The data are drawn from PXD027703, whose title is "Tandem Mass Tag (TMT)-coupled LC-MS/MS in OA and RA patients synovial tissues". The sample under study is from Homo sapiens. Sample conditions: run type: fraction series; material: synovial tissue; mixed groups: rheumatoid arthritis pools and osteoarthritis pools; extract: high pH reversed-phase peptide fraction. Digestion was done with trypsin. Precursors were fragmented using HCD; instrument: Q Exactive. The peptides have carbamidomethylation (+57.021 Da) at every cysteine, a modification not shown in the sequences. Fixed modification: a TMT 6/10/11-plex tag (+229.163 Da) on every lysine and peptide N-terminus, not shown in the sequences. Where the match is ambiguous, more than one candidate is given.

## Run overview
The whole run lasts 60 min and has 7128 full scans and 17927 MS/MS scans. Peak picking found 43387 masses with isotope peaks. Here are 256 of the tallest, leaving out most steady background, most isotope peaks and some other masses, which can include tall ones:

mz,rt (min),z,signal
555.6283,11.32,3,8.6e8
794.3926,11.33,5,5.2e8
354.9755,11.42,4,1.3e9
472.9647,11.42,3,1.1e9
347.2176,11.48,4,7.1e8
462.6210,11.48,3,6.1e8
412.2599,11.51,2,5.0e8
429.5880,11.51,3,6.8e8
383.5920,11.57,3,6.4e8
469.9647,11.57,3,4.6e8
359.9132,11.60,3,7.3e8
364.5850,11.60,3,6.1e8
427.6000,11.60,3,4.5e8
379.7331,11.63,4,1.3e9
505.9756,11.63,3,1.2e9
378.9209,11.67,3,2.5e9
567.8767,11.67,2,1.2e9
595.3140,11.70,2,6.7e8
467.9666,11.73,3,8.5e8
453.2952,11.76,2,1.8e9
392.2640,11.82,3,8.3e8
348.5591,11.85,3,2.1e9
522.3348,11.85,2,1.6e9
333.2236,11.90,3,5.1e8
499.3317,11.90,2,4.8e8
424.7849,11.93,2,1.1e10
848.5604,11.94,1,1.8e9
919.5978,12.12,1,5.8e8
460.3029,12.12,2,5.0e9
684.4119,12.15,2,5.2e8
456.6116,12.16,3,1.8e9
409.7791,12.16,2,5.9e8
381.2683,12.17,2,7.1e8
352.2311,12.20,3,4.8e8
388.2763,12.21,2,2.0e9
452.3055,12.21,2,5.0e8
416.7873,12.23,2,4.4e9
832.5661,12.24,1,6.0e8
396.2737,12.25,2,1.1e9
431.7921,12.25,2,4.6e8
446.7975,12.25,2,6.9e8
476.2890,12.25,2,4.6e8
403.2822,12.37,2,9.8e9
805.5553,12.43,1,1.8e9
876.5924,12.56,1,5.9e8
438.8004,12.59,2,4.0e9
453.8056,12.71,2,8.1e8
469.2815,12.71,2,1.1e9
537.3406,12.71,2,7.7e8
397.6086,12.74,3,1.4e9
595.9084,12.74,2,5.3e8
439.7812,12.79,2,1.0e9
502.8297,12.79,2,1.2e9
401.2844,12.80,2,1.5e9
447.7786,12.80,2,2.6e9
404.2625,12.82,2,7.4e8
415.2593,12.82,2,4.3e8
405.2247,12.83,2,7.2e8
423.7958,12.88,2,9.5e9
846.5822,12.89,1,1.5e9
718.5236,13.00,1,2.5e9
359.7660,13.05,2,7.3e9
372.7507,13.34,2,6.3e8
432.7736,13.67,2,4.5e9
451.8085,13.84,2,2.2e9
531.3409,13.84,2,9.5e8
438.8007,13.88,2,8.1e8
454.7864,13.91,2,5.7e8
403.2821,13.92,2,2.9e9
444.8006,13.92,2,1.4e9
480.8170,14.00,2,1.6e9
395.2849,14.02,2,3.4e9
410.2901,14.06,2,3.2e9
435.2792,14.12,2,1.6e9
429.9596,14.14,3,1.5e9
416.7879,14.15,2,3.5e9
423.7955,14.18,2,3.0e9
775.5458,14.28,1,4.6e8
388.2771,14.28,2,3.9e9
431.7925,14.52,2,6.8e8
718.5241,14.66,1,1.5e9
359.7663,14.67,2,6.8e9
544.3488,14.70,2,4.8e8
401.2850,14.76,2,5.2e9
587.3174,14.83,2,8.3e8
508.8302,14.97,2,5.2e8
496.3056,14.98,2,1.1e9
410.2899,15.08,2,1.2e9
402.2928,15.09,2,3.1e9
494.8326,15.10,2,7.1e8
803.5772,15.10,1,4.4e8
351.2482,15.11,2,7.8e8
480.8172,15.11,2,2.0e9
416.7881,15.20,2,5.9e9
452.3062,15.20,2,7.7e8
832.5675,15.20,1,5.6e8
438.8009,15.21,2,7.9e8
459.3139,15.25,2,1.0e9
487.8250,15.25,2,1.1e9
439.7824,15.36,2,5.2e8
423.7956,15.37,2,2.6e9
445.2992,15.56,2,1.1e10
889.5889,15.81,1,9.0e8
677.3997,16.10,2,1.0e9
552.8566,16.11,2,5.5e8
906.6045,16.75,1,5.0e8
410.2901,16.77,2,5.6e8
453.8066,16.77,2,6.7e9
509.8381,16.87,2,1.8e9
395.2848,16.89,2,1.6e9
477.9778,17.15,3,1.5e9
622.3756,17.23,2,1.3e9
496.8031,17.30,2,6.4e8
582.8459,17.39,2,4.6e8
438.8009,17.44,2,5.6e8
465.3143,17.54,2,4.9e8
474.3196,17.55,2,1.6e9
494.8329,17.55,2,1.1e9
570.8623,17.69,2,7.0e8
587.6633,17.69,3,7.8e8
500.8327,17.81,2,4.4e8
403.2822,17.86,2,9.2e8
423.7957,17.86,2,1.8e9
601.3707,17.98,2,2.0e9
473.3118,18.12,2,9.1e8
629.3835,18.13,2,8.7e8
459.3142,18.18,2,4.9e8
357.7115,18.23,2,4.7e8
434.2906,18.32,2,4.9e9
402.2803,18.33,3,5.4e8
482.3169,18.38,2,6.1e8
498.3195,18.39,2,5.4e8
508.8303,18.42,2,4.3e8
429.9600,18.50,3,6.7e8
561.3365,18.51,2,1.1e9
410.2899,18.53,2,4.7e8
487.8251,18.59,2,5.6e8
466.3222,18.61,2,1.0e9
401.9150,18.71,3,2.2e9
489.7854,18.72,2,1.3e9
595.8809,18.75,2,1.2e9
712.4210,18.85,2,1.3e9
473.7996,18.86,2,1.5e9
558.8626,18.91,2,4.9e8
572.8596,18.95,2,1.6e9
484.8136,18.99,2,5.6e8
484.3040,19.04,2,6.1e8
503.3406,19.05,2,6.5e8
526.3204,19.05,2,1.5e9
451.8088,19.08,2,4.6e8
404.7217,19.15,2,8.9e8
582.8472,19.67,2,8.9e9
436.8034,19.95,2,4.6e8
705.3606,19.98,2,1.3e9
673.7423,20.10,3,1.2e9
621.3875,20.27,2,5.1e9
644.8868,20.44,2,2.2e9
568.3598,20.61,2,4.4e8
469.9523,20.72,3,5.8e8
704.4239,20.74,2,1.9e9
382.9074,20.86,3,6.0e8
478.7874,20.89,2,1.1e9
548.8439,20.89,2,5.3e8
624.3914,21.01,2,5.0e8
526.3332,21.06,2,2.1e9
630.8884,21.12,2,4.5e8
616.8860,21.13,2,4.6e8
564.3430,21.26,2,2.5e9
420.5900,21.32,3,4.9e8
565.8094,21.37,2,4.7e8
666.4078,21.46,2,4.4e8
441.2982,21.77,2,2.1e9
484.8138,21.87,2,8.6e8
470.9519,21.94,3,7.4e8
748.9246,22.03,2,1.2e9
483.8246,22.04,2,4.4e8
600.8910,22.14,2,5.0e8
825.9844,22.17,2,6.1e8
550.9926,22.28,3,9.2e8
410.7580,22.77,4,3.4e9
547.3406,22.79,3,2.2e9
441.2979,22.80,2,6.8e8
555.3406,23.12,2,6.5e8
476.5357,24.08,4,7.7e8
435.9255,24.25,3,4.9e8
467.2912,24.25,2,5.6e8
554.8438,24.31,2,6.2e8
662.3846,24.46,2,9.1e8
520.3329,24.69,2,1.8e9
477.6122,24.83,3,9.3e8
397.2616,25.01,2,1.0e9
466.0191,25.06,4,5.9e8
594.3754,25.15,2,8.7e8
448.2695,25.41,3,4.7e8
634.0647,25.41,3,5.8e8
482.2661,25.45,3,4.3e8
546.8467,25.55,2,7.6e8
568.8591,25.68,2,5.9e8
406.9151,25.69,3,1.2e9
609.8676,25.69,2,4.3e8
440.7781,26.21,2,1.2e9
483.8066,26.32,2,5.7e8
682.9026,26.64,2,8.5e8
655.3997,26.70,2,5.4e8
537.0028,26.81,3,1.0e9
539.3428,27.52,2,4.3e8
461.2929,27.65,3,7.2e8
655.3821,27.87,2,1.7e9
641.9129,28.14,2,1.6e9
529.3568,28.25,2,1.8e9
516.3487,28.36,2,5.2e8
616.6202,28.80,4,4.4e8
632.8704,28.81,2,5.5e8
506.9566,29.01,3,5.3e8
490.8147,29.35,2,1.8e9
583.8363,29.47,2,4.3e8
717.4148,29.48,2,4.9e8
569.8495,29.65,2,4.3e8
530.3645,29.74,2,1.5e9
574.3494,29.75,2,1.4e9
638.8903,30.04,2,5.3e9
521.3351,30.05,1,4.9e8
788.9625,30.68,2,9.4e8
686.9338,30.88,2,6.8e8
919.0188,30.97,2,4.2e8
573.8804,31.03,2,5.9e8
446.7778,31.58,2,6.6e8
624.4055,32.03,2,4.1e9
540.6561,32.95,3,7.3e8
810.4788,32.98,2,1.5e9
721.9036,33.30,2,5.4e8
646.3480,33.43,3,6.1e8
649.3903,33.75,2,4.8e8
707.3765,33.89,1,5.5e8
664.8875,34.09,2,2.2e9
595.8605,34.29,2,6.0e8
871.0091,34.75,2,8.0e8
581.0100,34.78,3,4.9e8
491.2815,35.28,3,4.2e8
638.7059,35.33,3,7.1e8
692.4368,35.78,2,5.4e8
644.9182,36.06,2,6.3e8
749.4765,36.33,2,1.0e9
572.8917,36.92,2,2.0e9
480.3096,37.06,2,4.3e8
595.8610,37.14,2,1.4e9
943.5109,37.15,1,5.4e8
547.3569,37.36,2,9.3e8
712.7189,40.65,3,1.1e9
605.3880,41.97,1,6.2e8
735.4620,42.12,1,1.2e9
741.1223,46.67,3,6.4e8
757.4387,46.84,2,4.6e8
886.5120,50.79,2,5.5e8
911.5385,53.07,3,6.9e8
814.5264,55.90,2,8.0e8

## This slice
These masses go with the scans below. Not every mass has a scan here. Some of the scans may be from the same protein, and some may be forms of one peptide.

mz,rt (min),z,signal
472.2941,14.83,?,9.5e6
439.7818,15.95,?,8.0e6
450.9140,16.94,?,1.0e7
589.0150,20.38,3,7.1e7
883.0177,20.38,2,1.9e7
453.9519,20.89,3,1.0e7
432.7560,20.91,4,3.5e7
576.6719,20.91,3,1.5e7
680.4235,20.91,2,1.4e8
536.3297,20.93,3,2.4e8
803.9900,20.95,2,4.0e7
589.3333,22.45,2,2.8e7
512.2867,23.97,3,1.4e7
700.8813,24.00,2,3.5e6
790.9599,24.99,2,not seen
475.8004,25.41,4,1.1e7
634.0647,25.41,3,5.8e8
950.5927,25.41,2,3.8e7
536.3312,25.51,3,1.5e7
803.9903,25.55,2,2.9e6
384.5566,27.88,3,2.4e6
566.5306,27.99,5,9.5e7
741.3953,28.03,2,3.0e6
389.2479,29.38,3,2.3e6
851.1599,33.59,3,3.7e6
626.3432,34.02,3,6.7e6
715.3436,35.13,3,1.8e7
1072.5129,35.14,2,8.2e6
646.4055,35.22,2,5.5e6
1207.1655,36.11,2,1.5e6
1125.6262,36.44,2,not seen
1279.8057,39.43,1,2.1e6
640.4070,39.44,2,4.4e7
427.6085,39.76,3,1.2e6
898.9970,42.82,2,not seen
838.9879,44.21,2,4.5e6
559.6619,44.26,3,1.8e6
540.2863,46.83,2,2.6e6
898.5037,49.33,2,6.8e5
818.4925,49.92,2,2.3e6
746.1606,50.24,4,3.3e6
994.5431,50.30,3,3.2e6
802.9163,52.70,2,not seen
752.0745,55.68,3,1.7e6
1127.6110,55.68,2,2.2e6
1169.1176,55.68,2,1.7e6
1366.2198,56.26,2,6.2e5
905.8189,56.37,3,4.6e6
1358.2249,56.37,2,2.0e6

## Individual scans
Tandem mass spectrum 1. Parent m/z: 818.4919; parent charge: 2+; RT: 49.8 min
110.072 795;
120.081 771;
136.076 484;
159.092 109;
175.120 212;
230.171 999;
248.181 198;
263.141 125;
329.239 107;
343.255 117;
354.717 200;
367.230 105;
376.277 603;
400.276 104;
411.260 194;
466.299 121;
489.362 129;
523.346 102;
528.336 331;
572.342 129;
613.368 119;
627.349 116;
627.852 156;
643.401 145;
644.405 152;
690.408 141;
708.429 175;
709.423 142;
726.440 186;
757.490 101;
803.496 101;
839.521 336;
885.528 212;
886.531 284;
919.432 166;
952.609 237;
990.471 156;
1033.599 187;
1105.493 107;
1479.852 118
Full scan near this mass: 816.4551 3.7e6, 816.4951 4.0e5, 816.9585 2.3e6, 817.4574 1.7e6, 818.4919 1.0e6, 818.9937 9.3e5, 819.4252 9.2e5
Peak annotations:
120.081  Imm-F
230.171  whole tag
343.255  b1
376.277  y1
400.276  b2
489.362  y2
Proposed peptide: LGGN(+0.98)EIVSFLK (very low); or VSVENFELLK (very low)
Another sequence also explains some of the peaks.

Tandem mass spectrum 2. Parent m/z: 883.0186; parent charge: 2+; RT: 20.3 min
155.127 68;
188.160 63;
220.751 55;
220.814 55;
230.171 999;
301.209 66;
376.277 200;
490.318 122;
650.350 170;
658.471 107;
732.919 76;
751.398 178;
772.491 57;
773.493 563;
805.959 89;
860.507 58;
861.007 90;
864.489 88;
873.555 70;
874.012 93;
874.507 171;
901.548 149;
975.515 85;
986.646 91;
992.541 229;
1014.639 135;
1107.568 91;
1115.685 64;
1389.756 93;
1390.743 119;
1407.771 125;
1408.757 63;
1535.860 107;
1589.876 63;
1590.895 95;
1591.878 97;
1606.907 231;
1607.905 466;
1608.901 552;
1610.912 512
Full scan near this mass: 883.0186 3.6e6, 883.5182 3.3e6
Peak annotations:
230.171  whole tag
301.209  b1
376.277  y1
490.318  y2
650.350  y3
658.471  b2
732.919  y8++
751.398  y4
773.493  b3
864.489  y5
873.555  a4
874.012  prec-H2O++
874.507  prec-NH3++
901.548  b4
975.515  y6-NH3
986.646  a5
992.541  y6
1014.639  b5
1107.568  y7
1115.685  b6
1389.756  b8
Proposed peptide: AKDQLTCNK (high)

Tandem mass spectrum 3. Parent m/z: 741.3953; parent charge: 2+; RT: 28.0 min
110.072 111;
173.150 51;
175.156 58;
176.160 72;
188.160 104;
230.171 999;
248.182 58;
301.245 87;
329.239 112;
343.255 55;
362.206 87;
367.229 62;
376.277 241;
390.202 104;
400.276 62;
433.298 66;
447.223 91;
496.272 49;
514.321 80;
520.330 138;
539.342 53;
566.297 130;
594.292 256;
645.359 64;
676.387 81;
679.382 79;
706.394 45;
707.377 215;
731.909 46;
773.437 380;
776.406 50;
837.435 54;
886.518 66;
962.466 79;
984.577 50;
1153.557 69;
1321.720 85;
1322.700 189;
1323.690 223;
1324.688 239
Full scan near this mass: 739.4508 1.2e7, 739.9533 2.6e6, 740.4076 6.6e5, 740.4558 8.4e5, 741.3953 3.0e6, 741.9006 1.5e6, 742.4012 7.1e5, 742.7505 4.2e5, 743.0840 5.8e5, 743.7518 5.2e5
Peak annotations:
230.171  whole tag
301.245  a1
329.239  b1
376.277  y1
400.276  b2
433.298  y2
514.321  b3
520.330  y3
645.359  b4
706.394  y5
776.406  b5
837.435  y6
962.466  b7
1153.557  y9
Proposed peptide: VANMMADSGK (high)
Further peaks fit a co-eluting peptide: CGFLPGNEK (2+, m/z 740.40): b2 447.223, b3 594.292, y4 676.387, b4 707.377, y5 773.437, y6 886.518

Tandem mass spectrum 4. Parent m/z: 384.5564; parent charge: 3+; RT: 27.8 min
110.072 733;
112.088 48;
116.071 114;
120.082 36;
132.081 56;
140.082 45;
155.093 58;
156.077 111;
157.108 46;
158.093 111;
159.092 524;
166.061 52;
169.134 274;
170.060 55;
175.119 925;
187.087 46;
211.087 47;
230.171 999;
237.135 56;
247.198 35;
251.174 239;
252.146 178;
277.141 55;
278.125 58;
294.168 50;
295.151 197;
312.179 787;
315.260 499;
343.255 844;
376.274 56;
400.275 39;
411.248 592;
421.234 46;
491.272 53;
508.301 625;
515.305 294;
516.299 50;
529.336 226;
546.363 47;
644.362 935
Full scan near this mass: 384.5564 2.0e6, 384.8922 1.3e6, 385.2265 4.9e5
Peak annotations:
110.072  Imm-H
112.088  Imm-R-NH3
157.108  y1-H2O
158.093  y1-NH3
159.092  Imm-W
175.119  y1
230.171  whole tag
237.135  int(VH)
294.168  y2-H2O
295.151  y2-NH3
312.179  y2
315.260  a1
343.255  b1
411.248  y3
491.272  y4-NH3
508.301  y4
529.336  b2
644.362  b3
Proposed peptide: IWDPVHR (high)

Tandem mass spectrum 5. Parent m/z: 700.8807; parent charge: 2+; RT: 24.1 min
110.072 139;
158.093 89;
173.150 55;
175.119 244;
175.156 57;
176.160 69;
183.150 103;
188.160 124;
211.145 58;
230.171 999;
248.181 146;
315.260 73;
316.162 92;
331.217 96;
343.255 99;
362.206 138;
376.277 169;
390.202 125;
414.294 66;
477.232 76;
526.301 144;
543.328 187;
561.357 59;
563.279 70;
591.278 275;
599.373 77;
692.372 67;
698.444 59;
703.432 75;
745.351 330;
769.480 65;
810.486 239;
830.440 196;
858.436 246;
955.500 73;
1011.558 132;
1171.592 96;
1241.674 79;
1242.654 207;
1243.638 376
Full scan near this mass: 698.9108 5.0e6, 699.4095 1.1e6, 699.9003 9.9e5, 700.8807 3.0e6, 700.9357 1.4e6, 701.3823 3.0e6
Peak annotations:
158.093  y1-NH3
175.119  y1
183.150  int(IP-CO)
211.145  int(IP)
230.171  whole tag
316.162  y3-NH3
362.206  a1
390.202  b1
477.232  b2
526.301  y5-NH3
543.328  y5
563.279  a3
591.278  b3
692.372  prec-NH3++
745.351  b5
810.486  y8
830.440  a6
858.436  b6
955.500  b7
1011.558  y10
Proposed peptide: CSNPGIPIGTR (high)

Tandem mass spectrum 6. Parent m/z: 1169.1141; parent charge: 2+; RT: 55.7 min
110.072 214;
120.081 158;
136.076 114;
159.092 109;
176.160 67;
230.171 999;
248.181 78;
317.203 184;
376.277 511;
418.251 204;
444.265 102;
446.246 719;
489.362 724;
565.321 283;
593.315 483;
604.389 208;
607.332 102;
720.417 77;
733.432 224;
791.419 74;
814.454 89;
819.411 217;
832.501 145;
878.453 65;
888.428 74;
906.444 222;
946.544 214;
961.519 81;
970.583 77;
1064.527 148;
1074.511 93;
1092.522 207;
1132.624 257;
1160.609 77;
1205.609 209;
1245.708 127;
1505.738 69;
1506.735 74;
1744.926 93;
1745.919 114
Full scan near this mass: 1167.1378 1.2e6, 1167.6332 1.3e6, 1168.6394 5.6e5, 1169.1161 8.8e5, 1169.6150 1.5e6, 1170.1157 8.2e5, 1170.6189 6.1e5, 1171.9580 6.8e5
Peak annotations:
120.081  Imm-F
159.092  Imm-W
230.171  whole tag
317.203  b1
376.277  y1
418.251  a2
446.246  b2
489.362  y2
565.321  a3
593.315  b3
604.389  y3
733.432  y4
791.419  a5
819.411  b5
832.501  y5
878.453  a6
888.428  b6-H2O
906.444  b6
946.544  y6
1064.527  a7
1074.511  b7-H2O
1092.522  b7
1132.624  y7
1160.609  prec-NH3++
1205.609  b8
1245.708  y8
1505.738  b10
1506.735  b10 iso1
1744.926  y12
1745.919  y12 iso1
Proposed peptide: SEFPESWLWNVEDLK (high)

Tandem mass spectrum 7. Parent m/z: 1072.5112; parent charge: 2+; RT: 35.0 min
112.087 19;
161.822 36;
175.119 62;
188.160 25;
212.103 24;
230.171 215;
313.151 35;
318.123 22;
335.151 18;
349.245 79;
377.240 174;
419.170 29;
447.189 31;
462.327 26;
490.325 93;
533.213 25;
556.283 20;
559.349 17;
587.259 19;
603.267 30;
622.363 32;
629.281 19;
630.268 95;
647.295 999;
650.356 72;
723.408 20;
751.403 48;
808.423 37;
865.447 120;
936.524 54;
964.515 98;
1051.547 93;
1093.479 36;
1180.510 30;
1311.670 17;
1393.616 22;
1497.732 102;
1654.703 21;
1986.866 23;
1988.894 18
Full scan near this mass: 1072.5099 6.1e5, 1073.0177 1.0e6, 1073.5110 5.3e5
Peak annotations:
112.087  Imm-R-NH3
175.119  y1
212.103  int(PN)
230.171  whole tag
313.151  int(PNT)
318.123  y2-NH3
335.151  y2
349.245  a1
377.240  b1
419.170  y3-NH3
447.189  int(PYAD)
462.327  a2
490.325  b2
533.213  y4-NH3
622.363  a3
629.281  y5-H2O
630.268  y5-NH3
647.295  y5
650.356  b3
723.408  a4
751.403  b4
808.423  b5
865.447  b6
936.524  a7
964.515  b7
1051.547  b8
1093.479  y9
1180.510  y10
1311.670  b10
1393.616  y13
1497.732  b12
1654.703  y15
Proposed peptide: FLCTGGVSPYADPNTCR (high)

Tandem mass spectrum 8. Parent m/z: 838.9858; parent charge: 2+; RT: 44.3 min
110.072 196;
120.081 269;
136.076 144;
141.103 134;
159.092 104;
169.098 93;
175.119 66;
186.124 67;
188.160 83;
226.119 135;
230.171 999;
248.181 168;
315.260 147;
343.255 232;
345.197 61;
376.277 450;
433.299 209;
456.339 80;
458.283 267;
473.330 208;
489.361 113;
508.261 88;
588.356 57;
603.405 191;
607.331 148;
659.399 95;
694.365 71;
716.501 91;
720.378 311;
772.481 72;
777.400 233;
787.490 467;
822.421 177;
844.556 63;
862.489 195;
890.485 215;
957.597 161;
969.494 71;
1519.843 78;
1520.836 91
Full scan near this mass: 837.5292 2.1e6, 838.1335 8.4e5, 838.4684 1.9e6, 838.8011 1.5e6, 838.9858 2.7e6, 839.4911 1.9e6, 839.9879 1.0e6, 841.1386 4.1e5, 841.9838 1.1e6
Peak annotations:
120.081  Imm-F
230.171  whole tag
315.260  a1
343.255  b1
376.277  y1
433.299  y2
458.283  b2
603.405  y4
720.378  b4
777.400  b5
787.490  y6
862.489  a6
890.485  b6
957.597  y8
Proposed peptide: LDFDGLPSGIGK (high)

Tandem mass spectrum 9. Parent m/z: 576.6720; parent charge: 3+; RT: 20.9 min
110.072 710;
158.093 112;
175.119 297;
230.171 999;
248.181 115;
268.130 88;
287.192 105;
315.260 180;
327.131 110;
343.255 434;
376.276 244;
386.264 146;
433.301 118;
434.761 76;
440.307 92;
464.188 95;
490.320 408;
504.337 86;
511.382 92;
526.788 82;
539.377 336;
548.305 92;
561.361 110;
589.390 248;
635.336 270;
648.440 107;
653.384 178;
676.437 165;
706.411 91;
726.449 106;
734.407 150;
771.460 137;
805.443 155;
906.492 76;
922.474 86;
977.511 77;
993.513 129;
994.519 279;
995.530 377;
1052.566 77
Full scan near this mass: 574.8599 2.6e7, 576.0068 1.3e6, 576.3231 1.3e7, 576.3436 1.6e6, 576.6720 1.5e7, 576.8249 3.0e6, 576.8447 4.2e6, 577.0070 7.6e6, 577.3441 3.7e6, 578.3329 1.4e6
Peak annotations:
110.072  Imm-H
230.171  whole tag
315.260  a1
327.131  int(PND)
343.255  b1
376.276  y1
440.307  b2
464.188  int(HPND)
490.320  y2
511.382  a3
526.788  y7++
539.377  b3
589.390  y3
648.440  a4
676.437  b4
726.449  y4
1052.566  y7
Proposed peptide: IPVHPNDHVNK (high)
Further peaks fit a co-eluting peptide: GFNSVATAR (2+, m/z 576.32): y1 175.119, b3 548.305, b4 635.336, b5 734.407, b6 805.443, b7 906.492

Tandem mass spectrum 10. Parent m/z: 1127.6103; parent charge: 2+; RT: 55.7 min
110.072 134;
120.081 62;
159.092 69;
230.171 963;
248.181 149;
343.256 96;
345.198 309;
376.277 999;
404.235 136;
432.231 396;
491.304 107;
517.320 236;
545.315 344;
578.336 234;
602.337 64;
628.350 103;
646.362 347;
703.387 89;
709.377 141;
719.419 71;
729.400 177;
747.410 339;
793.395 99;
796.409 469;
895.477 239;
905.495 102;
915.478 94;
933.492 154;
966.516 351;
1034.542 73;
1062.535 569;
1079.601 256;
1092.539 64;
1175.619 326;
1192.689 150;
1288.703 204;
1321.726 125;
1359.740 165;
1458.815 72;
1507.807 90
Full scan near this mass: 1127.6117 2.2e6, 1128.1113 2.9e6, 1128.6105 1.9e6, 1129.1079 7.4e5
Peak annotations:
159.092  Imm-W
230.171  whole tag
345.198  b1
376.277  y1
404.235  a2
432.231  b2
491.304  y2
517.320  a3
545.315  b3
578.336  y3
628.350  b4-H2O
646.362  b4
709.377  y4
719.419  a5
729.400  b5-H2O
747.410  b5
796.409  y5
895.477  y6
905.495  a6
915.478  b6-H2O
933.492  b6
966.516  y7
1034.542  a7
1062.535  b7
1079.601  y8
1175.619  b8
1192.689  y9
1288.703  b9
1321.726  y10
1359.740  b10
1458.815  b11
1507.807  y11
Proposed peptide: DSITTWEILAVSMSDK (high)

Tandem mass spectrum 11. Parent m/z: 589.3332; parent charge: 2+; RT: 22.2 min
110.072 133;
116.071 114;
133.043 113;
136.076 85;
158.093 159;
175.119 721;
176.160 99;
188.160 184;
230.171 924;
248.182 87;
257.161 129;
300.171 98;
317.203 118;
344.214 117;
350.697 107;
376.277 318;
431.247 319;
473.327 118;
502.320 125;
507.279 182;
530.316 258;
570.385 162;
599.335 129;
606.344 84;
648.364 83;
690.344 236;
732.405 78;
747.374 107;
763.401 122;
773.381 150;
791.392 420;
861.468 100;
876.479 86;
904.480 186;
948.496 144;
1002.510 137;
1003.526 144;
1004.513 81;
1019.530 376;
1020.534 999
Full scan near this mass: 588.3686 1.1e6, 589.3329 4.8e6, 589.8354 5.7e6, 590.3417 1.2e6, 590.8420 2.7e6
Peak annotations:
133.043  Imm-C(cam)
158.093  y1-NH3
175.119  y1
230.171  whole tag
257.161  y2-NH3
317.203  b1
431.247  b2
502.320  a3
530.316  b3
690.344  b4
763.401  a5
773.381  b5-H2O
791.392  b5
861.468  y7
876.479  a6
904.480  b6
Proposed peptide: SNVCTLVR (high)

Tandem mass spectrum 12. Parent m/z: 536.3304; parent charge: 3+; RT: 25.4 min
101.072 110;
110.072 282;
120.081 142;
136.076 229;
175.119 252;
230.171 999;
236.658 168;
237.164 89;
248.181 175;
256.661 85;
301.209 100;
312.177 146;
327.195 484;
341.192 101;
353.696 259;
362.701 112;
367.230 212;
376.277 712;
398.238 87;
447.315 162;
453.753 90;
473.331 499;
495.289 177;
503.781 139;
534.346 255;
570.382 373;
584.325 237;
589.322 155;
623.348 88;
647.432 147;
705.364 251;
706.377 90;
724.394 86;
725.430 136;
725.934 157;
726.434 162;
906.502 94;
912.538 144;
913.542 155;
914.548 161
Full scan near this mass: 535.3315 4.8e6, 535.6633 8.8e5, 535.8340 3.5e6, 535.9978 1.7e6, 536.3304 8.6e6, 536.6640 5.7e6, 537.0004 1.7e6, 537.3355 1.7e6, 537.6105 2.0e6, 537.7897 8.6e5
Peak annotations:
101.072  Imm-Q
110.072  Imm-H
230.171  whole tag
312.177  b3++
353.696  b4-H2O++
362.701  b4++
367.230  b1
376.277  y1
453.753  b6-H2O++
473.331  y2
495.289  b2
570.382  y3
623.348  b3
724.394  b4
906.502  b6-H2O
Proposed peptide: HQQTVTIPPK (high)

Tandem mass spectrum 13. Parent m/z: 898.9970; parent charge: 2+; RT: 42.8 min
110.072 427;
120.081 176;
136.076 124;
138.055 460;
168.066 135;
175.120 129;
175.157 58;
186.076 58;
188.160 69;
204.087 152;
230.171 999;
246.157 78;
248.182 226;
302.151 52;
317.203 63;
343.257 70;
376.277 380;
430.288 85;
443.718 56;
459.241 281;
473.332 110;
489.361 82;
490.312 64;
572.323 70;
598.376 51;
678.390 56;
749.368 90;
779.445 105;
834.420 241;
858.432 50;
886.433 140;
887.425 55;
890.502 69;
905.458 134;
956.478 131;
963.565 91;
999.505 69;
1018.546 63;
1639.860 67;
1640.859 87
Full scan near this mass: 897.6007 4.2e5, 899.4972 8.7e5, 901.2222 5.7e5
Peak annotations:
120.081  Imm-F
230.171  whole tag
376.277  y1
459.241  b3
490.312  y2
572.323  b4
678.390  y4
779.445  y5
834.420  b6
905.458  b7
963.565  y7
1018.546  b8
Proposed peptide: GGDLFDAITSTNK (high)

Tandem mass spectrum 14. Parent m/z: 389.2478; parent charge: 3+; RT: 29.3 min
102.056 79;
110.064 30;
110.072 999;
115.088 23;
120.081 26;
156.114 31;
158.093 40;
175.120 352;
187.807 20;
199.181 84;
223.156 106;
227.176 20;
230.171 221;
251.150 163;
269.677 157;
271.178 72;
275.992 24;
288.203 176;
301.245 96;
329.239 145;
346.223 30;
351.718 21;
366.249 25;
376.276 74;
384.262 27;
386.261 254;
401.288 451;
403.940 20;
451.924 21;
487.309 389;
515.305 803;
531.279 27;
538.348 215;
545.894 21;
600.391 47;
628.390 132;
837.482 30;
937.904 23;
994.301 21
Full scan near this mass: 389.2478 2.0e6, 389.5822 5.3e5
Peak annotations:
102.056  Imm-E
110.072  Imm-H
158.093  y1-NH3
175.120  y1
199.181  int(LL-CO)
223.156  int(IH-CO)
227.176  int(LL)
230.171  whole tag
251.150  int(IH)
269.677  y4++
271.178  y2-NH3
288.203  y2
301.245  a1
329.239  b1
384.262  y3-NH3
386.261  b2
401.288  y3
487.309  a3
515.305  b3
538.348  y4
600.391  a4
628.390  b4
Proposed peptide: VGEIHLLR (high)

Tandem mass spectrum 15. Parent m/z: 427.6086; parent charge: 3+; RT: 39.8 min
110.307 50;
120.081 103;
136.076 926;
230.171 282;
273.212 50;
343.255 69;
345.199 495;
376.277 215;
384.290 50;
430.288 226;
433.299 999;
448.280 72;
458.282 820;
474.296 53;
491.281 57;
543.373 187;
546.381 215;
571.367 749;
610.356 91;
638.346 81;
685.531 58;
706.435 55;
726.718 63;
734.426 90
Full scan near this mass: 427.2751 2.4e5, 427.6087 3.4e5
Peak annotations:
136.076  Imm-Y
230.171  whole tag
345.199  b1
376.277  y1
430.288  a2
433.299  y2
458.282  b2
543.373  a3
546.381  y3
571.367  b3
706.435  a4
734.426  b4
Proposed peptide: DLLYIGK via the M+1 peak (high)

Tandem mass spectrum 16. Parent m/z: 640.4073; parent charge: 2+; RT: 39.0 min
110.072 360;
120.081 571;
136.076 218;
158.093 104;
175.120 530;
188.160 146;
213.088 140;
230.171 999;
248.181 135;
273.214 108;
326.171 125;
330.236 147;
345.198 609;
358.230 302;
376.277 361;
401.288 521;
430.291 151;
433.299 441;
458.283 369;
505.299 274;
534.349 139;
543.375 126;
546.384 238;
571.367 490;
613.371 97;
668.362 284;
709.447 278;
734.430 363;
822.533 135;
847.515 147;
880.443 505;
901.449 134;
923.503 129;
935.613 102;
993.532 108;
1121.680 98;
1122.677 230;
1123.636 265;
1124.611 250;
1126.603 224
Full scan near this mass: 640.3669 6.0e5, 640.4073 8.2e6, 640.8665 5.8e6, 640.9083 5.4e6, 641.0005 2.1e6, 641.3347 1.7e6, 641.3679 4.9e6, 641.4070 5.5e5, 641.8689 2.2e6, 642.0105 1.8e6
Peak annotations:
136.076  Imm-Y
230.171  whole tag
345.198  b1
376.277  y1
430.291  a2
433.299  y2
458.283  b2
543.375  a3
546.384  y3
571.367  b3
709.447  y4
734.430  b4
822.533  y5
847.515  b5
935.613  y6
Proposed peptide: DLLYIGK (high)
Further peaks fit a co-eluting peptide: QFYPDLIR (2+, m/z 640.86): y1 175.120, y3 401.288, b2 505.299, y5 613.371, b3 668.362, b5 880.443, y7 923.503, b6 993.532

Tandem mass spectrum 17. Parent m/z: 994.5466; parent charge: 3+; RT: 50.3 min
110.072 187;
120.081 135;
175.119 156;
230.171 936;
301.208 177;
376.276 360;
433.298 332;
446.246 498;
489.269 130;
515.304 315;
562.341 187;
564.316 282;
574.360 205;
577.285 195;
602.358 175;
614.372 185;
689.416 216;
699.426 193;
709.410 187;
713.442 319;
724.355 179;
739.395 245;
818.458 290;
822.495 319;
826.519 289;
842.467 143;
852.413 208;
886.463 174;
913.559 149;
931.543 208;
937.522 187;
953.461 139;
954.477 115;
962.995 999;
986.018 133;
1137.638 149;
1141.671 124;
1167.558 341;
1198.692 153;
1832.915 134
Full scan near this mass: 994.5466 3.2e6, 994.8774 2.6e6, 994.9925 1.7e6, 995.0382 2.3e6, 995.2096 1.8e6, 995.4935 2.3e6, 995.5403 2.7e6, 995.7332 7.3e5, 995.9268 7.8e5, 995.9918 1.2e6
Peak annotations:
110.072  Imm-H
230.171  whole tag
376.276  y1
515.304  b3
614.372  b4
689.416  y4
713.442  b5
818.458  y5
826.519  b6
913.559  b7
931.543  y6
1141.671  b9
1198.692  b10
Proposed peptide: IGDVVLSIDGINAQGMTHLEAQNK (fairly high)
Further peaks fit a co-eluting peptide: TDMFQTVDLFEGK (2+, m/z 995.03): y2 433.298, b2 446.246, y3 562.341, b3 577.285, y4 709.410, b4 724.355, y5 822.495, b5 852.413, y6 937.522, b6 953.461, y8 1137.638, b8 1167.558

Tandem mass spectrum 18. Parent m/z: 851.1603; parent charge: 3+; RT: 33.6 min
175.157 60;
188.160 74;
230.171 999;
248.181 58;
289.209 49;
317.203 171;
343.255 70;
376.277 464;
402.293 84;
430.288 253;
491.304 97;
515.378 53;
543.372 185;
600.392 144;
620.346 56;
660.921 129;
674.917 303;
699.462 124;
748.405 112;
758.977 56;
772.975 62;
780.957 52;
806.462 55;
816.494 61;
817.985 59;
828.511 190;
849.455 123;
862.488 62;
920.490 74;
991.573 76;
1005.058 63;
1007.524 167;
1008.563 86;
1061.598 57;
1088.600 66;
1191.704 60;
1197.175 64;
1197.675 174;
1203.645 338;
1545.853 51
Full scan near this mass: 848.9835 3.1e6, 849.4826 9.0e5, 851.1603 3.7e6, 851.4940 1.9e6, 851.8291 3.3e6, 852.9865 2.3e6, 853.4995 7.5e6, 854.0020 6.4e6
Peak annotations:
230.171  whole tag
289.209  a1
317.203  b1
376.277  y1
402.293  a2
430.288  b2
491.304  y2
515.378  a3
543.372  b3
600.392  b4
620.346  y3
674.917  b8++
699.462  b5
748.405  y5
772.975  b10++
780.957  y11++
816.494  b11++
828.511  b6
849.455  y6
862.488  y12++
920.490  y7
991.573  b7
1005.058  y15++
1007.524  y8
1061.598  y16++
1088.600  b17++
1203.645  y10
Proposed peptide: SLIGVEYKPVSATGAEDK (high)

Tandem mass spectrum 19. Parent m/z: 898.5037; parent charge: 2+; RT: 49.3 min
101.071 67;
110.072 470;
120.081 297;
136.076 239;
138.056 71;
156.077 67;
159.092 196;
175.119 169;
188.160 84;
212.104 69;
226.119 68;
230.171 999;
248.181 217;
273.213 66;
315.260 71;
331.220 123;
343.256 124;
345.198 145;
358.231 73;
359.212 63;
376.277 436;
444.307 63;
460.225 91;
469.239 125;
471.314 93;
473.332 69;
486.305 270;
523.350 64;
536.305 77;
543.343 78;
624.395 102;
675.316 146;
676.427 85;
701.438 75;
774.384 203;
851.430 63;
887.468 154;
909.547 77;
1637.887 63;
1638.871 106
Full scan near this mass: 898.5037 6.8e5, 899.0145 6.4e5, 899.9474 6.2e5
Peak annotations:
120.081  Imm-F
159.092  Imm-W
230.171  whole tag
345.198  b1
376.277  y1
460.225  b2
523.350  y2
624.395  y3
675.316  b5
774.384  b6
887.468  b7
909.547  y5
Proposed peptide: DDGSAVIWVTFK (high)

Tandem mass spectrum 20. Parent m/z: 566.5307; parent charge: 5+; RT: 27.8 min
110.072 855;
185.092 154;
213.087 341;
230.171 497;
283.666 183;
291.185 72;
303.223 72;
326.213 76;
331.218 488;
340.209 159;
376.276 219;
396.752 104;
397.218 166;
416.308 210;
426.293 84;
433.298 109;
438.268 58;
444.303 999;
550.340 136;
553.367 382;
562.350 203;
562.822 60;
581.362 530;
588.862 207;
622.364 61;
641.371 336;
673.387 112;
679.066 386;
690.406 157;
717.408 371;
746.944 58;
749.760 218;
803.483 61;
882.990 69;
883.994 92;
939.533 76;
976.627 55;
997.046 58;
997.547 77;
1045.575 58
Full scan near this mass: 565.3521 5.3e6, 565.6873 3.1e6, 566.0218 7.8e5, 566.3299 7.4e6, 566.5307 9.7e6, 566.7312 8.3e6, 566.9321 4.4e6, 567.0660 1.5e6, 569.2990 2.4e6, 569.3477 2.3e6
Peak annotations: none made
Proposed peptide: unknown

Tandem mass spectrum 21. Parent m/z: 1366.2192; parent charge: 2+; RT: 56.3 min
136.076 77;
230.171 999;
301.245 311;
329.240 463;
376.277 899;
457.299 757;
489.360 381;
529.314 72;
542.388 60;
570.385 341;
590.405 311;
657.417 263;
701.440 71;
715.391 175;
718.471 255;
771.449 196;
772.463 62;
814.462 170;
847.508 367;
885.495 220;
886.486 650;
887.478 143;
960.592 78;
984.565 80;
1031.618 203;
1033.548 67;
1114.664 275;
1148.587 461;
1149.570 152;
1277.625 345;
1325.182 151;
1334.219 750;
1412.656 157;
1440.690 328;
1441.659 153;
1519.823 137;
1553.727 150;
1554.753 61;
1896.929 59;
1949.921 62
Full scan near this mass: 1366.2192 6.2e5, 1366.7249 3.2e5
Peak annotations:
136.076  Imm-Y
230.171  whole tag
301.245  a1
329.240  b1
376.277  y1
457.299  b2
489.360  y2
542.388  a3
570.385  b3
590.405  y3
657.417  b4
701.440  y4-NH3
718.471  y4
771.449  b5
847.508  y5
886.486  b6
960.592  y6
1031.618  y7
1033.548  b7
1114.664  y8-CH4SO
1148.587  b8
1277.625  b9
1334.219  prec-CH4SO++
1440.690  b10
Proposed peptide: VQLSNDFDEYIM(+15.99)AIEQTIK (high)

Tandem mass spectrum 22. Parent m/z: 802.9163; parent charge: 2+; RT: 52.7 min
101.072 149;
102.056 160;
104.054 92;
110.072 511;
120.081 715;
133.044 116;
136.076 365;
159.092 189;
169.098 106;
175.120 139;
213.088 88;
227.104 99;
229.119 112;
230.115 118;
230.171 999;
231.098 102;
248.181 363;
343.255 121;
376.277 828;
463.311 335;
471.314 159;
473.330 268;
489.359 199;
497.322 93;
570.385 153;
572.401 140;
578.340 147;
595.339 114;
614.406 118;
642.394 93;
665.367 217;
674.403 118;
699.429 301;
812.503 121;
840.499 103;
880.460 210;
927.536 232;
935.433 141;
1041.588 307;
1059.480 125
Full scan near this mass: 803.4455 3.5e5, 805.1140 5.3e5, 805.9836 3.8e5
Peak annotations: none made
Proposed peptide: none found

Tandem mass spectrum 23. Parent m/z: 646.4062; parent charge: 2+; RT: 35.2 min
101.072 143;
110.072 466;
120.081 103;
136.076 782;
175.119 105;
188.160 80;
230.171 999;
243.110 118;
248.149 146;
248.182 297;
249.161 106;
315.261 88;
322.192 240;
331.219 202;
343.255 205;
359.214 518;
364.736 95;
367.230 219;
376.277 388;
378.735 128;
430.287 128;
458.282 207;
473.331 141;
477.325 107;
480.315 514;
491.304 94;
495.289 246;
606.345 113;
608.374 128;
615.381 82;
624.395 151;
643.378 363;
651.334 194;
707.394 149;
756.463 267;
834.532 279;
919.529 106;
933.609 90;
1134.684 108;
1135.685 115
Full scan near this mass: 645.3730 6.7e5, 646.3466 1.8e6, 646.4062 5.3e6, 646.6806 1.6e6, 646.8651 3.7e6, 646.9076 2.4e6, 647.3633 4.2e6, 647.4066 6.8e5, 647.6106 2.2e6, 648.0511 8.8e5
Peak annotations:
120.081  Imm-F
230.171  whole tag
331.219  a1
359.214  b1
376.277  y1
430.287  a2
458.282  b2
477.325  y2
624.395  y3
834.532  y5
933.609  y6
Proposed peptide: EVPIFTK (high)

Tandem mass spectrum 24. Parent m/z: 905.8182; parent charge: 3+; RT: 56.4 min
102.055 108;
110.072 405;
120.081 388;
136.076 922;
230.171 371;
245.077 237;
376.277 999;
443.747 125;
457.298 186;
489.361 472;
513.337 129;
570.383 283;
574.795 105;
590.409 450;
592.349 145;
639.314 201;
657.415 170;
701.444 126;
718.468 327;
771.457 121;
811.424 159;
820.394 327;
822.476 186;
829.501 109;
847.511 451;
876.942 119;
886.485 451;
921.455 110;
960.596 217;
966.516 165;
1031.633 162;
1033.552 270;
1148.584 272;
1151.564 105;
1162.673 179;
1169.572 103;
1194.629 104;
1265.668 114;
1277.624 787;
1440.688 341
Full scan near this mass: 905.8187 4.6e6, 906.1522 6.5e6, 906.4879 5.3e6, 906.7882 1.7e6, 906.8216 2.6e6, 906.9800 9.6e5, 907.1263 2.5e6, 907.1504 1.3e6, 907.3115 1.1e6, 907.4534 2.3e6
Against scan 21, this peptide measures about 15.99 Da lighter. Recurring here: scan 21's b10, y1, y2, y3, y4, y5, y6 and y7.
Peak annotations:
102.055  Imm-E
120.081  Imm-F
136.076  Imm-Y
230.171  whole tag
245.077  int(DE)
376.277  y1
457.298  b2
489.361  y2
570.383  b3
590.409  y3
657.415  b4
701.444  y4-NH3
718.468  y4
771.457  b5
829.501  y5-H2O
847.511  y5
886.485  b6
960.596  y6
1031.633  y7
1033.552  b7
1148.584  b8
1162.673  y8
1277.624  b9
1440.688  b10
Proposed peptide: VQLSNDFDEYIMAIEQTIK (high)

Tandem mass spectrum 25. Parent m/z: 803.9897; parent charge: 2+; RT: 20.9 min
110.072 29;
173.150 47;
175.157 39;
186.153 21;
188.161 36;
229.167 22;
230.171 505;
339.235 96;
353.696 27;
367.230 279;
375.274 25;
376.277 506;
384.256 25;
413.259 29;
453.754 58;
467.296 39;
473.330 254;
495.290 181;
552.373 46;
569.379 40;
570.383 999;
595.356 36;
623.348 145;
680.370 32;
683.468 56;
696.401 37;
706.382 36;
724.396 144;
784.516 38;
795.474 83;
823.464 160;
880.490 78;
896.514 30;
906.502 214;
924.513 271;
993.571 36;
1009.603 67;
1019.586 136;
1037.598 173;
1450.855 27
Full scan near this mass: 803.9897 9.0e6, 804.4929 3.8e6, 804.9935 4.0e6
Same neutral mass as scan 12, in a different charge state, but 4 min earlier. Recurring here: scan 12's b1, b2, b3, b4, y1, y2 and y3.
Peak annotations:
110.072  Imm-H
230.171  whole tag
339.235  a1
367.230  b1
376.277  y1
453.754  b6-H2O++
467.296  a2
473.330  y2
495.290  b2
552.373  y3-H2O
570.383  y3
595.356  a3
623.348  b3
683.468  y4
696.401  a4
706.382  b4-H2O
724.396  b4
784.516  y5
795.474  prec-NH3++
823.464  b5
896.514  a6
906.502  b6-H2O
924.513  b6
1009.603  a7
1019.586  b7-H2O
1037.598  b7
Proposed peptide: HQQTVTIPPK (high)

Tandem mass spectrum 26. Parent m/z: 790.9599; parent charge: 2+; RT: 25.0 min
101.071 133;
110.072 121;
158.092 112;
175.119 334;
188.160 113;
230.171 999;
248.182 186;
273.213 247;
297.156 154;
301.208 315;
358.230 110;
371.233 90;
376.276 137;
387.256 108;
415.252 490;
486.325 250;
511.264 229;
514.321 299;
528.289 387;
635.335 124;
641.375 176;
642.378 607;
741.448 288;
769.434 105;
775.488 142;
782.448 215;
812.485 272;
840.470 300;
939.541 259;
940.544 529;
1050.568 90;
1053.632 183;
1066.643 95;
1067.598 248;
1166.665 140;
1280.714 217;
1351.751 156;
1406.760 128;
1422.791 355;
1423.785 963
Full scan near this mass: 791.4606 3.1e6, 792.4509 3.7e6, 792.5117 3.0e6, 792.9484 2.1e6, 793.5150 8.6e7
Peak annotations:
101.071  Imm-Q
158.092  y1-NH3
175.119  y1
230.171  whole tag
273.213  a1
297.156  int(PAQ)
301.208  b1
387.256  a2
415.252  b2
486.325  a3
511.264  y5-NH3
514.321  b3
528.289  y5
641.375  y6
642.378  b4
741.448  b5
769.434  y7
782.448  prec-NH3++
812.485  b6
840.470  y8
939.541  y9
940.544  b7
1050.568  y10-NH3
1053.632  b8
1067.598  y10
1166.665  y11
1280.714  y12
Proposed peptide: ANVQVAQLPAQGR (high)

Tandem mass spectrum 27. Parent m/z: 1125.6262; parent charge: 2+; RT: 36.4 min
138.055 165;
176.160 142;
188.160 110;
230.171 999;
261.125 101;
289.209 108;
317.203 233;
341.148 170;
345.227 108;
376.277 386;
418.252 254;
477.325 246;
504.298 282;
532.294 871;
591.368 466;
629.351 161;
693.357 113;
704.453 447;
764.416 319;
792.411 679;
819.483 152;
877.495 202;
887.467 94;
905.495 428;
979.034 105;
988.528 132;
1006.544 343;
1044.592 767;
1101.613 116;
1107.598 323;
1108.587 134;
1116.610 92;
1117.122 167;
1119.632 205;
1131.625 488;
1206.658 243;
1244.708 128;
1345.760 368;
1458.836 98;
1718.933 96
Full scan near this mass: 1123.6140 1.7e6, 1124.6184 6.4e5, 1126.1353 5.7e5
Peak annotations:
230.171  whole tag
261.125  int(PY)
289.209  a1
317.203  b1
341.148  int(PQD)
376.277  y1
418.252  b2
477.325  y2
504.298  a3
532.294  b3
591.368  y3
629.351  b4
704.453  y4
764.416  a5
792.411  b5
819.483  y5
877.495  a6
905.495  b6
988.528  b7-H2O
1006.544  b7
1044.592  y7
1101.613  b8-H2O
1117.122  prec-NH3++
1119.632  b8
1131.625  y8
1206.658  b9
1244.708  y9
1345.760  y10
1458.836  y11
Proposed peptide: STNPYITLSPQDINTK (high)

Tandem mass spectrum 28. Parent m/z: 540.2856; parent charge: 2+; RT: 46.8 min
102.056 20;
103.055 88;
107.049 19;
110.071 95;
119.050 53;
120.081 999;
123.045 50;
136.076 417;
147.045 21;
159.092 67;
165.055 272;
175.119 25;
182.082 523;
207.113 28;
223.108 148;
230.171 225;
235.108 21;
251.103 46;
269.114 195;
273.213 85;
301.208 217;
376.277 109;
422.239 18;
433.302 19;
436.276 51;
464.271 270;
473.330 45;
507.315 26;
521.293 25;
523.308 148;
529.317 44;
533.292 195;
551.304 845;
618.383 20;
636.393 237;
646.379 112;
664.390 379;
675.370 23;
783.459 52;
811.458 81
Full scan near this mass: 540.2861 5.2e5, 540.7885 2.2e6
Peak annotations:
120.081  Imm-F
136.076  Imm-Y
182.082  y1
207.113  int(FS-CO)
230.171  whole tag
235.108  int(FS)
251.103  y2-H2O
269.114  y2
273.213  a1
301.208  b1
436.276  a2
464.271  b2
523.308  a3
533.292  b3-H2O
551.304  b3
636.393  a4
646.379  b4-H2O
664.390  b4
783.459  a5
811.458  b5
Proposed peptide: AYSLFSY (high)

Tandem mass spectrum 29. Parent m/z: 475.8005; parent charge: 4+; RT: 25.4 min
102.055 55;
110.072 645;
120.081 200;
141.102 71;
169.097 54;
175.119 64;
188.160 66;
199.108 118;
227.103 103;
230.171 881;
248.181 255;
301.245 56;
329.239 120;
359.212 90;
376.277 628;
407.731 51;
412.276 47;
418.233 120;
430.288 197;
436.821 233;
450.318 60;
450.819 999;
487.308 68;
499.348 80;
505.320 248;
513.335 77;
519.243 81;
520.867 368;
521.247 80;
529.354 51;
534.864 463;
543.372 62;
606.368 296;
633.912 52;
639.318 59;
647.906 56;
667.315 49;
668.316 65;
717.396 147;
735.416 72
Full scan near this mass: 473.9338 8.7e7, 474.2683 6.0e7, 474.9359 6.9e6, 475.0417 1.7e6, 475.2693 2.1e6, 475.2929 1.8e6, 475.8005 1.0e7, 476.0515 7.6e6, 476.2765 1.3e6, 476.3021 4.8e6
Peak annotations:
102.055  Imm-E
141.102  int(PA-CO)
169.097  int(PA)
199.108  int(PE-CO)
227.103  int(PE)
230.171  whole tag
301.245  a1
329.239  b1
376.277  y1
407.731  y5-H2O++
412.276  b2-H2O
430.288  b2
450.819  b4++
487.308  y2-H2O
499.348  b5++
505.320  y2
534.864  b6++
543.372  b3
606.368  y3
647.906  b8++
717.396  y4-H2O
735.416  y4
Proposed peptide: VTIKPAPETEK (high)

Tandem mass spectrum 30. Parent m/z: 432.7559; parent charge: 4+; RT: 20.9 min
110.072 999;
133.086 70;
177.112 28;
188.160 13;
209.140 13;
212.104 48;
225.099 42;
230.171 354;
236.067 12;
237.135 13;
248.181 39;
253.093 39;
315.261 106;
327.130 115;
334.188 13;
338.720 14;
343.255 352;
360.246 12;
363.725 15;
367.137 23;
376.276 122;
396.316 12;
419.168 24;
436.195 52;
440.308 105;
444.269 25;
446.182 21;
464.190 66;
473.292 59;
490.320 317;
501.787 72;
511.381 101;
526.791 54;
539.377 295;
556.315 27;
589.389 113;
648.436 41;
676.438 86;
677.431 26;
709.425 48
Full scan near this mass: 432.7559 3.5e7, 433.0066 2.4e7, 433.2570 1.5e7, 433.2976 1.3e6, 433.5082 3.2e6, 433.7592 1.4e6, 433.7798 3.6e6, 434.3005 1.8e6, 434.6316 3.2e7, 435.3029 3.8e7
The same neutral mass as scan 9, at another charge and at about the same time. Recurring here: that scan's b1, b2, b3, b4, y1, y2, y3 and y7++.
Peak annotations:
110.072  Imm-H
209.140  int(VH-CO)
212.104  int(PN)
225.099  int(DH-CO)
230.171  whole tag
237.135  int(VH)
253.093  int(DH)
315.261  a1
327.130  int(PND)
334.188  int(PVH)
338.720  b4++
343.255  b1
363.725  y4++
367.137  int(NDH)
376.276  y1
440.308  b2
444.269  b6++
464.190  int(HPND)
473.292  y2-NH3
490.320  y2
501.787  b7++
511.381  a3
526.791  y7++
539.377  b3
589.389  y3
648.436  a4
676.438  b4
709.425  y4-NH3
Proposed peptide: IPVHPNDHVNK (high)

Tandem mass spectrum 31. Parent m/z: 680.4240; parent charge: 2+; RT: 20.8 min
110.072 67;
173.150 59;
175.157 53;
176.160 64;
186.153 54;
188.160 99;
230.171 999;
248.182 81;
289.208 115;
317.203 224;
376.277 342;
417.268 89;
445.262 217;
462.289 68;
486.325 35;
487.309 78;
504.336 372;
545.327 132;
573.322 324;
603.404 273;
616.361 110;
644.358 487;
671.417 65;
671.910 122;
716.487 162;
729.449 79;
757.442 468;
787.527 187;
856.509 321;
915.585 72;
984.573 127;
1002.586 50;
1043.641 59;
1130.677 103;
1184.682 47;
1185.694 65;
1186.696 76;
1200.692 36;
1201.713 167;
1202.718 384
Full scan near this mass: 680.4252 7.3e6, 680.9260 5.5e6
Peak annotations:
230.171  whole tag
289.208  a1
317.203  b1
376.277  y1
417.268  a2
445.262  b2
486.325  y2-H2O
487.309  y2-NH3
504.336  y2
545.327  a3
573.322  b3
603.404  y3
616.361  a4
644.358  b4
671.417  prec-H2O++
671.910  prec-NH3++
716.487  y4
729.449  a5
757.442  b5
787.527  y5
856.509  b6
915.585  y6
984.573  b7
1043.641  y7
Proposed peptide: SQQALVQK (high)

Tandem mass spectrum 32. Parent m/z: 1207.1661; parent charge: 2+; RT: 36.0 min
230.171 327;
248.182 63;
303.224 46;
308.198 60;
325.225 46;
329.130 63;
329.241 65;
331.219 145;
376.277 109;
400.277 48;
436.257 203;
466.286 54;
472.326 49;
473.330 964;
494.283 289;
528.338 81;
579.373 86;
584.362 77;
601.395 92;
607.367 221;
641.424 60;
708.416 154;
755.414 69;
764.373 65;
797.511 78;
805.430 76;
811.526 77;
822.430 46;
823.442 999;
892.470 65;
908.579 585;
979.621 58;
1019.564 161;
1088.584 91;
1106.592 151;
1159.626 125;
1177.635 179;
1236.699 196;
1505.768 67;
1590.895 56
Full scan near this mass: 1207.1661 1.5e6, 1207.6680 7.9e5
Peak annotations:
230.171  whole tag
303.224  a1
308.198  int(PPL)
329.130  int(APC)
331.219  b1
376.277  y1
436.257  int(PPLQ)
466.286  a2
473.330  y2
494.283  b2
579.373  a3
584.362  y3-NH3
601.395  y3
607.367  b3
708.416  b4
805.430  b5-H2O
811.526  y5
823.442  b5
908.579  y6
979.621  y7
1019.564  b7
1088.584  b8-H2O
1106.592  b8
1159.626  b9-H2O
1177.635  b9
1236.699  y9
1505.768  b12
1590.895  y13
Proposed peptide: TYITDPVSAPCAPPLQPK (high)

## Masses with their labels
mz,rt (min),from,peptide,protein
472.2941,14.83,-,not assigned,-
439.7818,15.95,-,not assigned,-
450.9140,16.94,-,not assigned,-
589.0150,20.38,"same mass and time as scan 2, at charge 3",AKDQLTCNK,C3
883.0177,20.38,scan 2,AKDQLTCNK,C3
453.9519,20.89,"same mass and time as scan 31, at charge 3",SQQALVQK,ATP5PB
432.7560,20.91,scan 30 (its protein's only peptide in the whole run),IPVHPNDHVNK,FH (rests on one peptide)
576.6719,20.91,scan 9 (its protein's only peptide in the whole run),IPVHPNDHVNK,FH (rests on one peptide)
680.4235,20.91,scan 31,SQQALVQK,ATP5PB
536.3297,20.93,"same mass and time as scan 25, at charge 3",HQQTVTIPPK,C3
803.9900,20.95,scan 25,HQQTVTIPPK,C3
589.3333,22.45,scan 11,SNVCTLVR,ELANE
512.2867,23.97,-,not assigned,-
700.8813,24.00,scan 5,CSNPGIPIGTR,CFB
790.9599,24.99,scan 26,ANVQVAQLPAQGR,ELANE
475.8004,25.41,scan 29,VTIKPAPETEK,C3
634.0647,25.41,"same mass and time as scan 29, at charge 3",VTIKPAPETEK,C3
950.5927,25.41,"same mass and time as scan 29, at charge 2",VTIKPAPETEK,C3
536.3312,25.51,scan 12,HQQTVTIPPK,C3
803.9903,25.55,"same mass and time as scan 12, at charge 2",HQQTVTIPPK,C3
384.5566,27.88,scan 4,IWDPVHR,TPP2
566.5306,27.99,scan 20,not assigned,-
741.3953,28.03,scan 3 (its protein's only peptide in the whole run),VANMMADSGK,PLBD1 (rests on one peptide)
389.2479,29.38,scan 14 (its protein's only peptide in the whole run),VGEIHLLR,STAT6 (rests on one peptide)
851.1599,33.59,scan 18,SLIGVEYKPVSATGAEDK,EPRS1
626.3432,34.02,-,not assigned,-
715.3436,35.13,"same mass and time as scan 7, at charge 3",FLCTGGVSPYADPNTCR,CFB
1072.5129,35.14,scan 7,FLCTGGVSPYADPNTCR,CFB
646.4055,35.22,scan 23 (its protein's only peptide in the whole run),EVPIFTK,VPS18 (rests on one peptide)
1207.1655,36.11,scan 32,TYITDPVSAPCAPPLQPK,LPP
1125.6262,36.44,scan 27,STNPYITLSPQDINTK,ACTN3
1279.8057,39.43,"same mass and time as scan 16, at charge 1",DLLYIGK,CFB
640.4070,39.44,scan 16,DLLYIGK,CFB
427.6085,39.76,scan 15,DLLYIGK via the M+1 peak,CFB
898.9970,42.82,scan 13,GGDLFDAITSTNK,DCLK1
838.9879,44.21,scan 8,LDFDGLPSGIGK,FLII
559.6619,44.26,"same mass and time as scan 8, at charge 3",LDFDGLPSGIGK,FLII
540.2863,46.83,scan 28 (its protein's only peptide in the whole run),AYSLFSY,APCS (rests on one peptide)
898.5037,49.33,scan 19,DDGSAVIWVTFK,COTL1
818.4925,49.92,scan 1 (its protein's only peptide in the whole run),LGGN(+0.98)EIVSFLK (only a guess),"DPM1, if the peptide is right (rests on one peptide)"
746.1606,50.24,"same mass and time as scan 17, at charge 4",IGDVVLSIDGINAQGMTHLEAQNK,PDLIM5
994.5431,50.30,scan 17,IGDVVLSIDGINAQGMTHLEAQNK,PDLIM5
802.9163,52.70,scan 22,not assigned,-
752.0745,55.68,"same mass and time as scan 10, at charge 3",DSITTWEILAVSMSDK,C3
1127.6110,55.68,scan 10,DSITTWEILAVSMSDK,C3
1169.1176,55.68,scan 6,SEFPESWLWNVEDLK,C3
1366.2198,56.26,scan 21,VQLSNDFDEYIM(+15.99)AIEQTIK,C3
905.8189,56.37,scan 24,VQLSNDFDEYIMAIEQTIK,C3
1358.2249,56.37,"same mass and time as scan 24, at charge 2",VQLSNDFDEYIMAIEQTIK,C3

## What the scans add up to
- Scans 2, 6, 10, 12, 21, 24, 25 and 29: 6 peptides of Complement C3 (C3, P01024). These scans cover residues 765-779, 797-812, 882-891, 1352-1360, 1365-1375 and 1552-1570 of its 1663 residues.
- Scans 5, 7, 15 and 16: 3 peptides of Complement factor B (CFB, P00751). These scans cover residues 165-175, 407-413 and 680-696 of its 764 residues.
- Scans 11 and 26: 2 peptides of Neutrophil elastase (ELANE, P08246). These scans cover residues 131-143 and 184-191 of its 267 residues.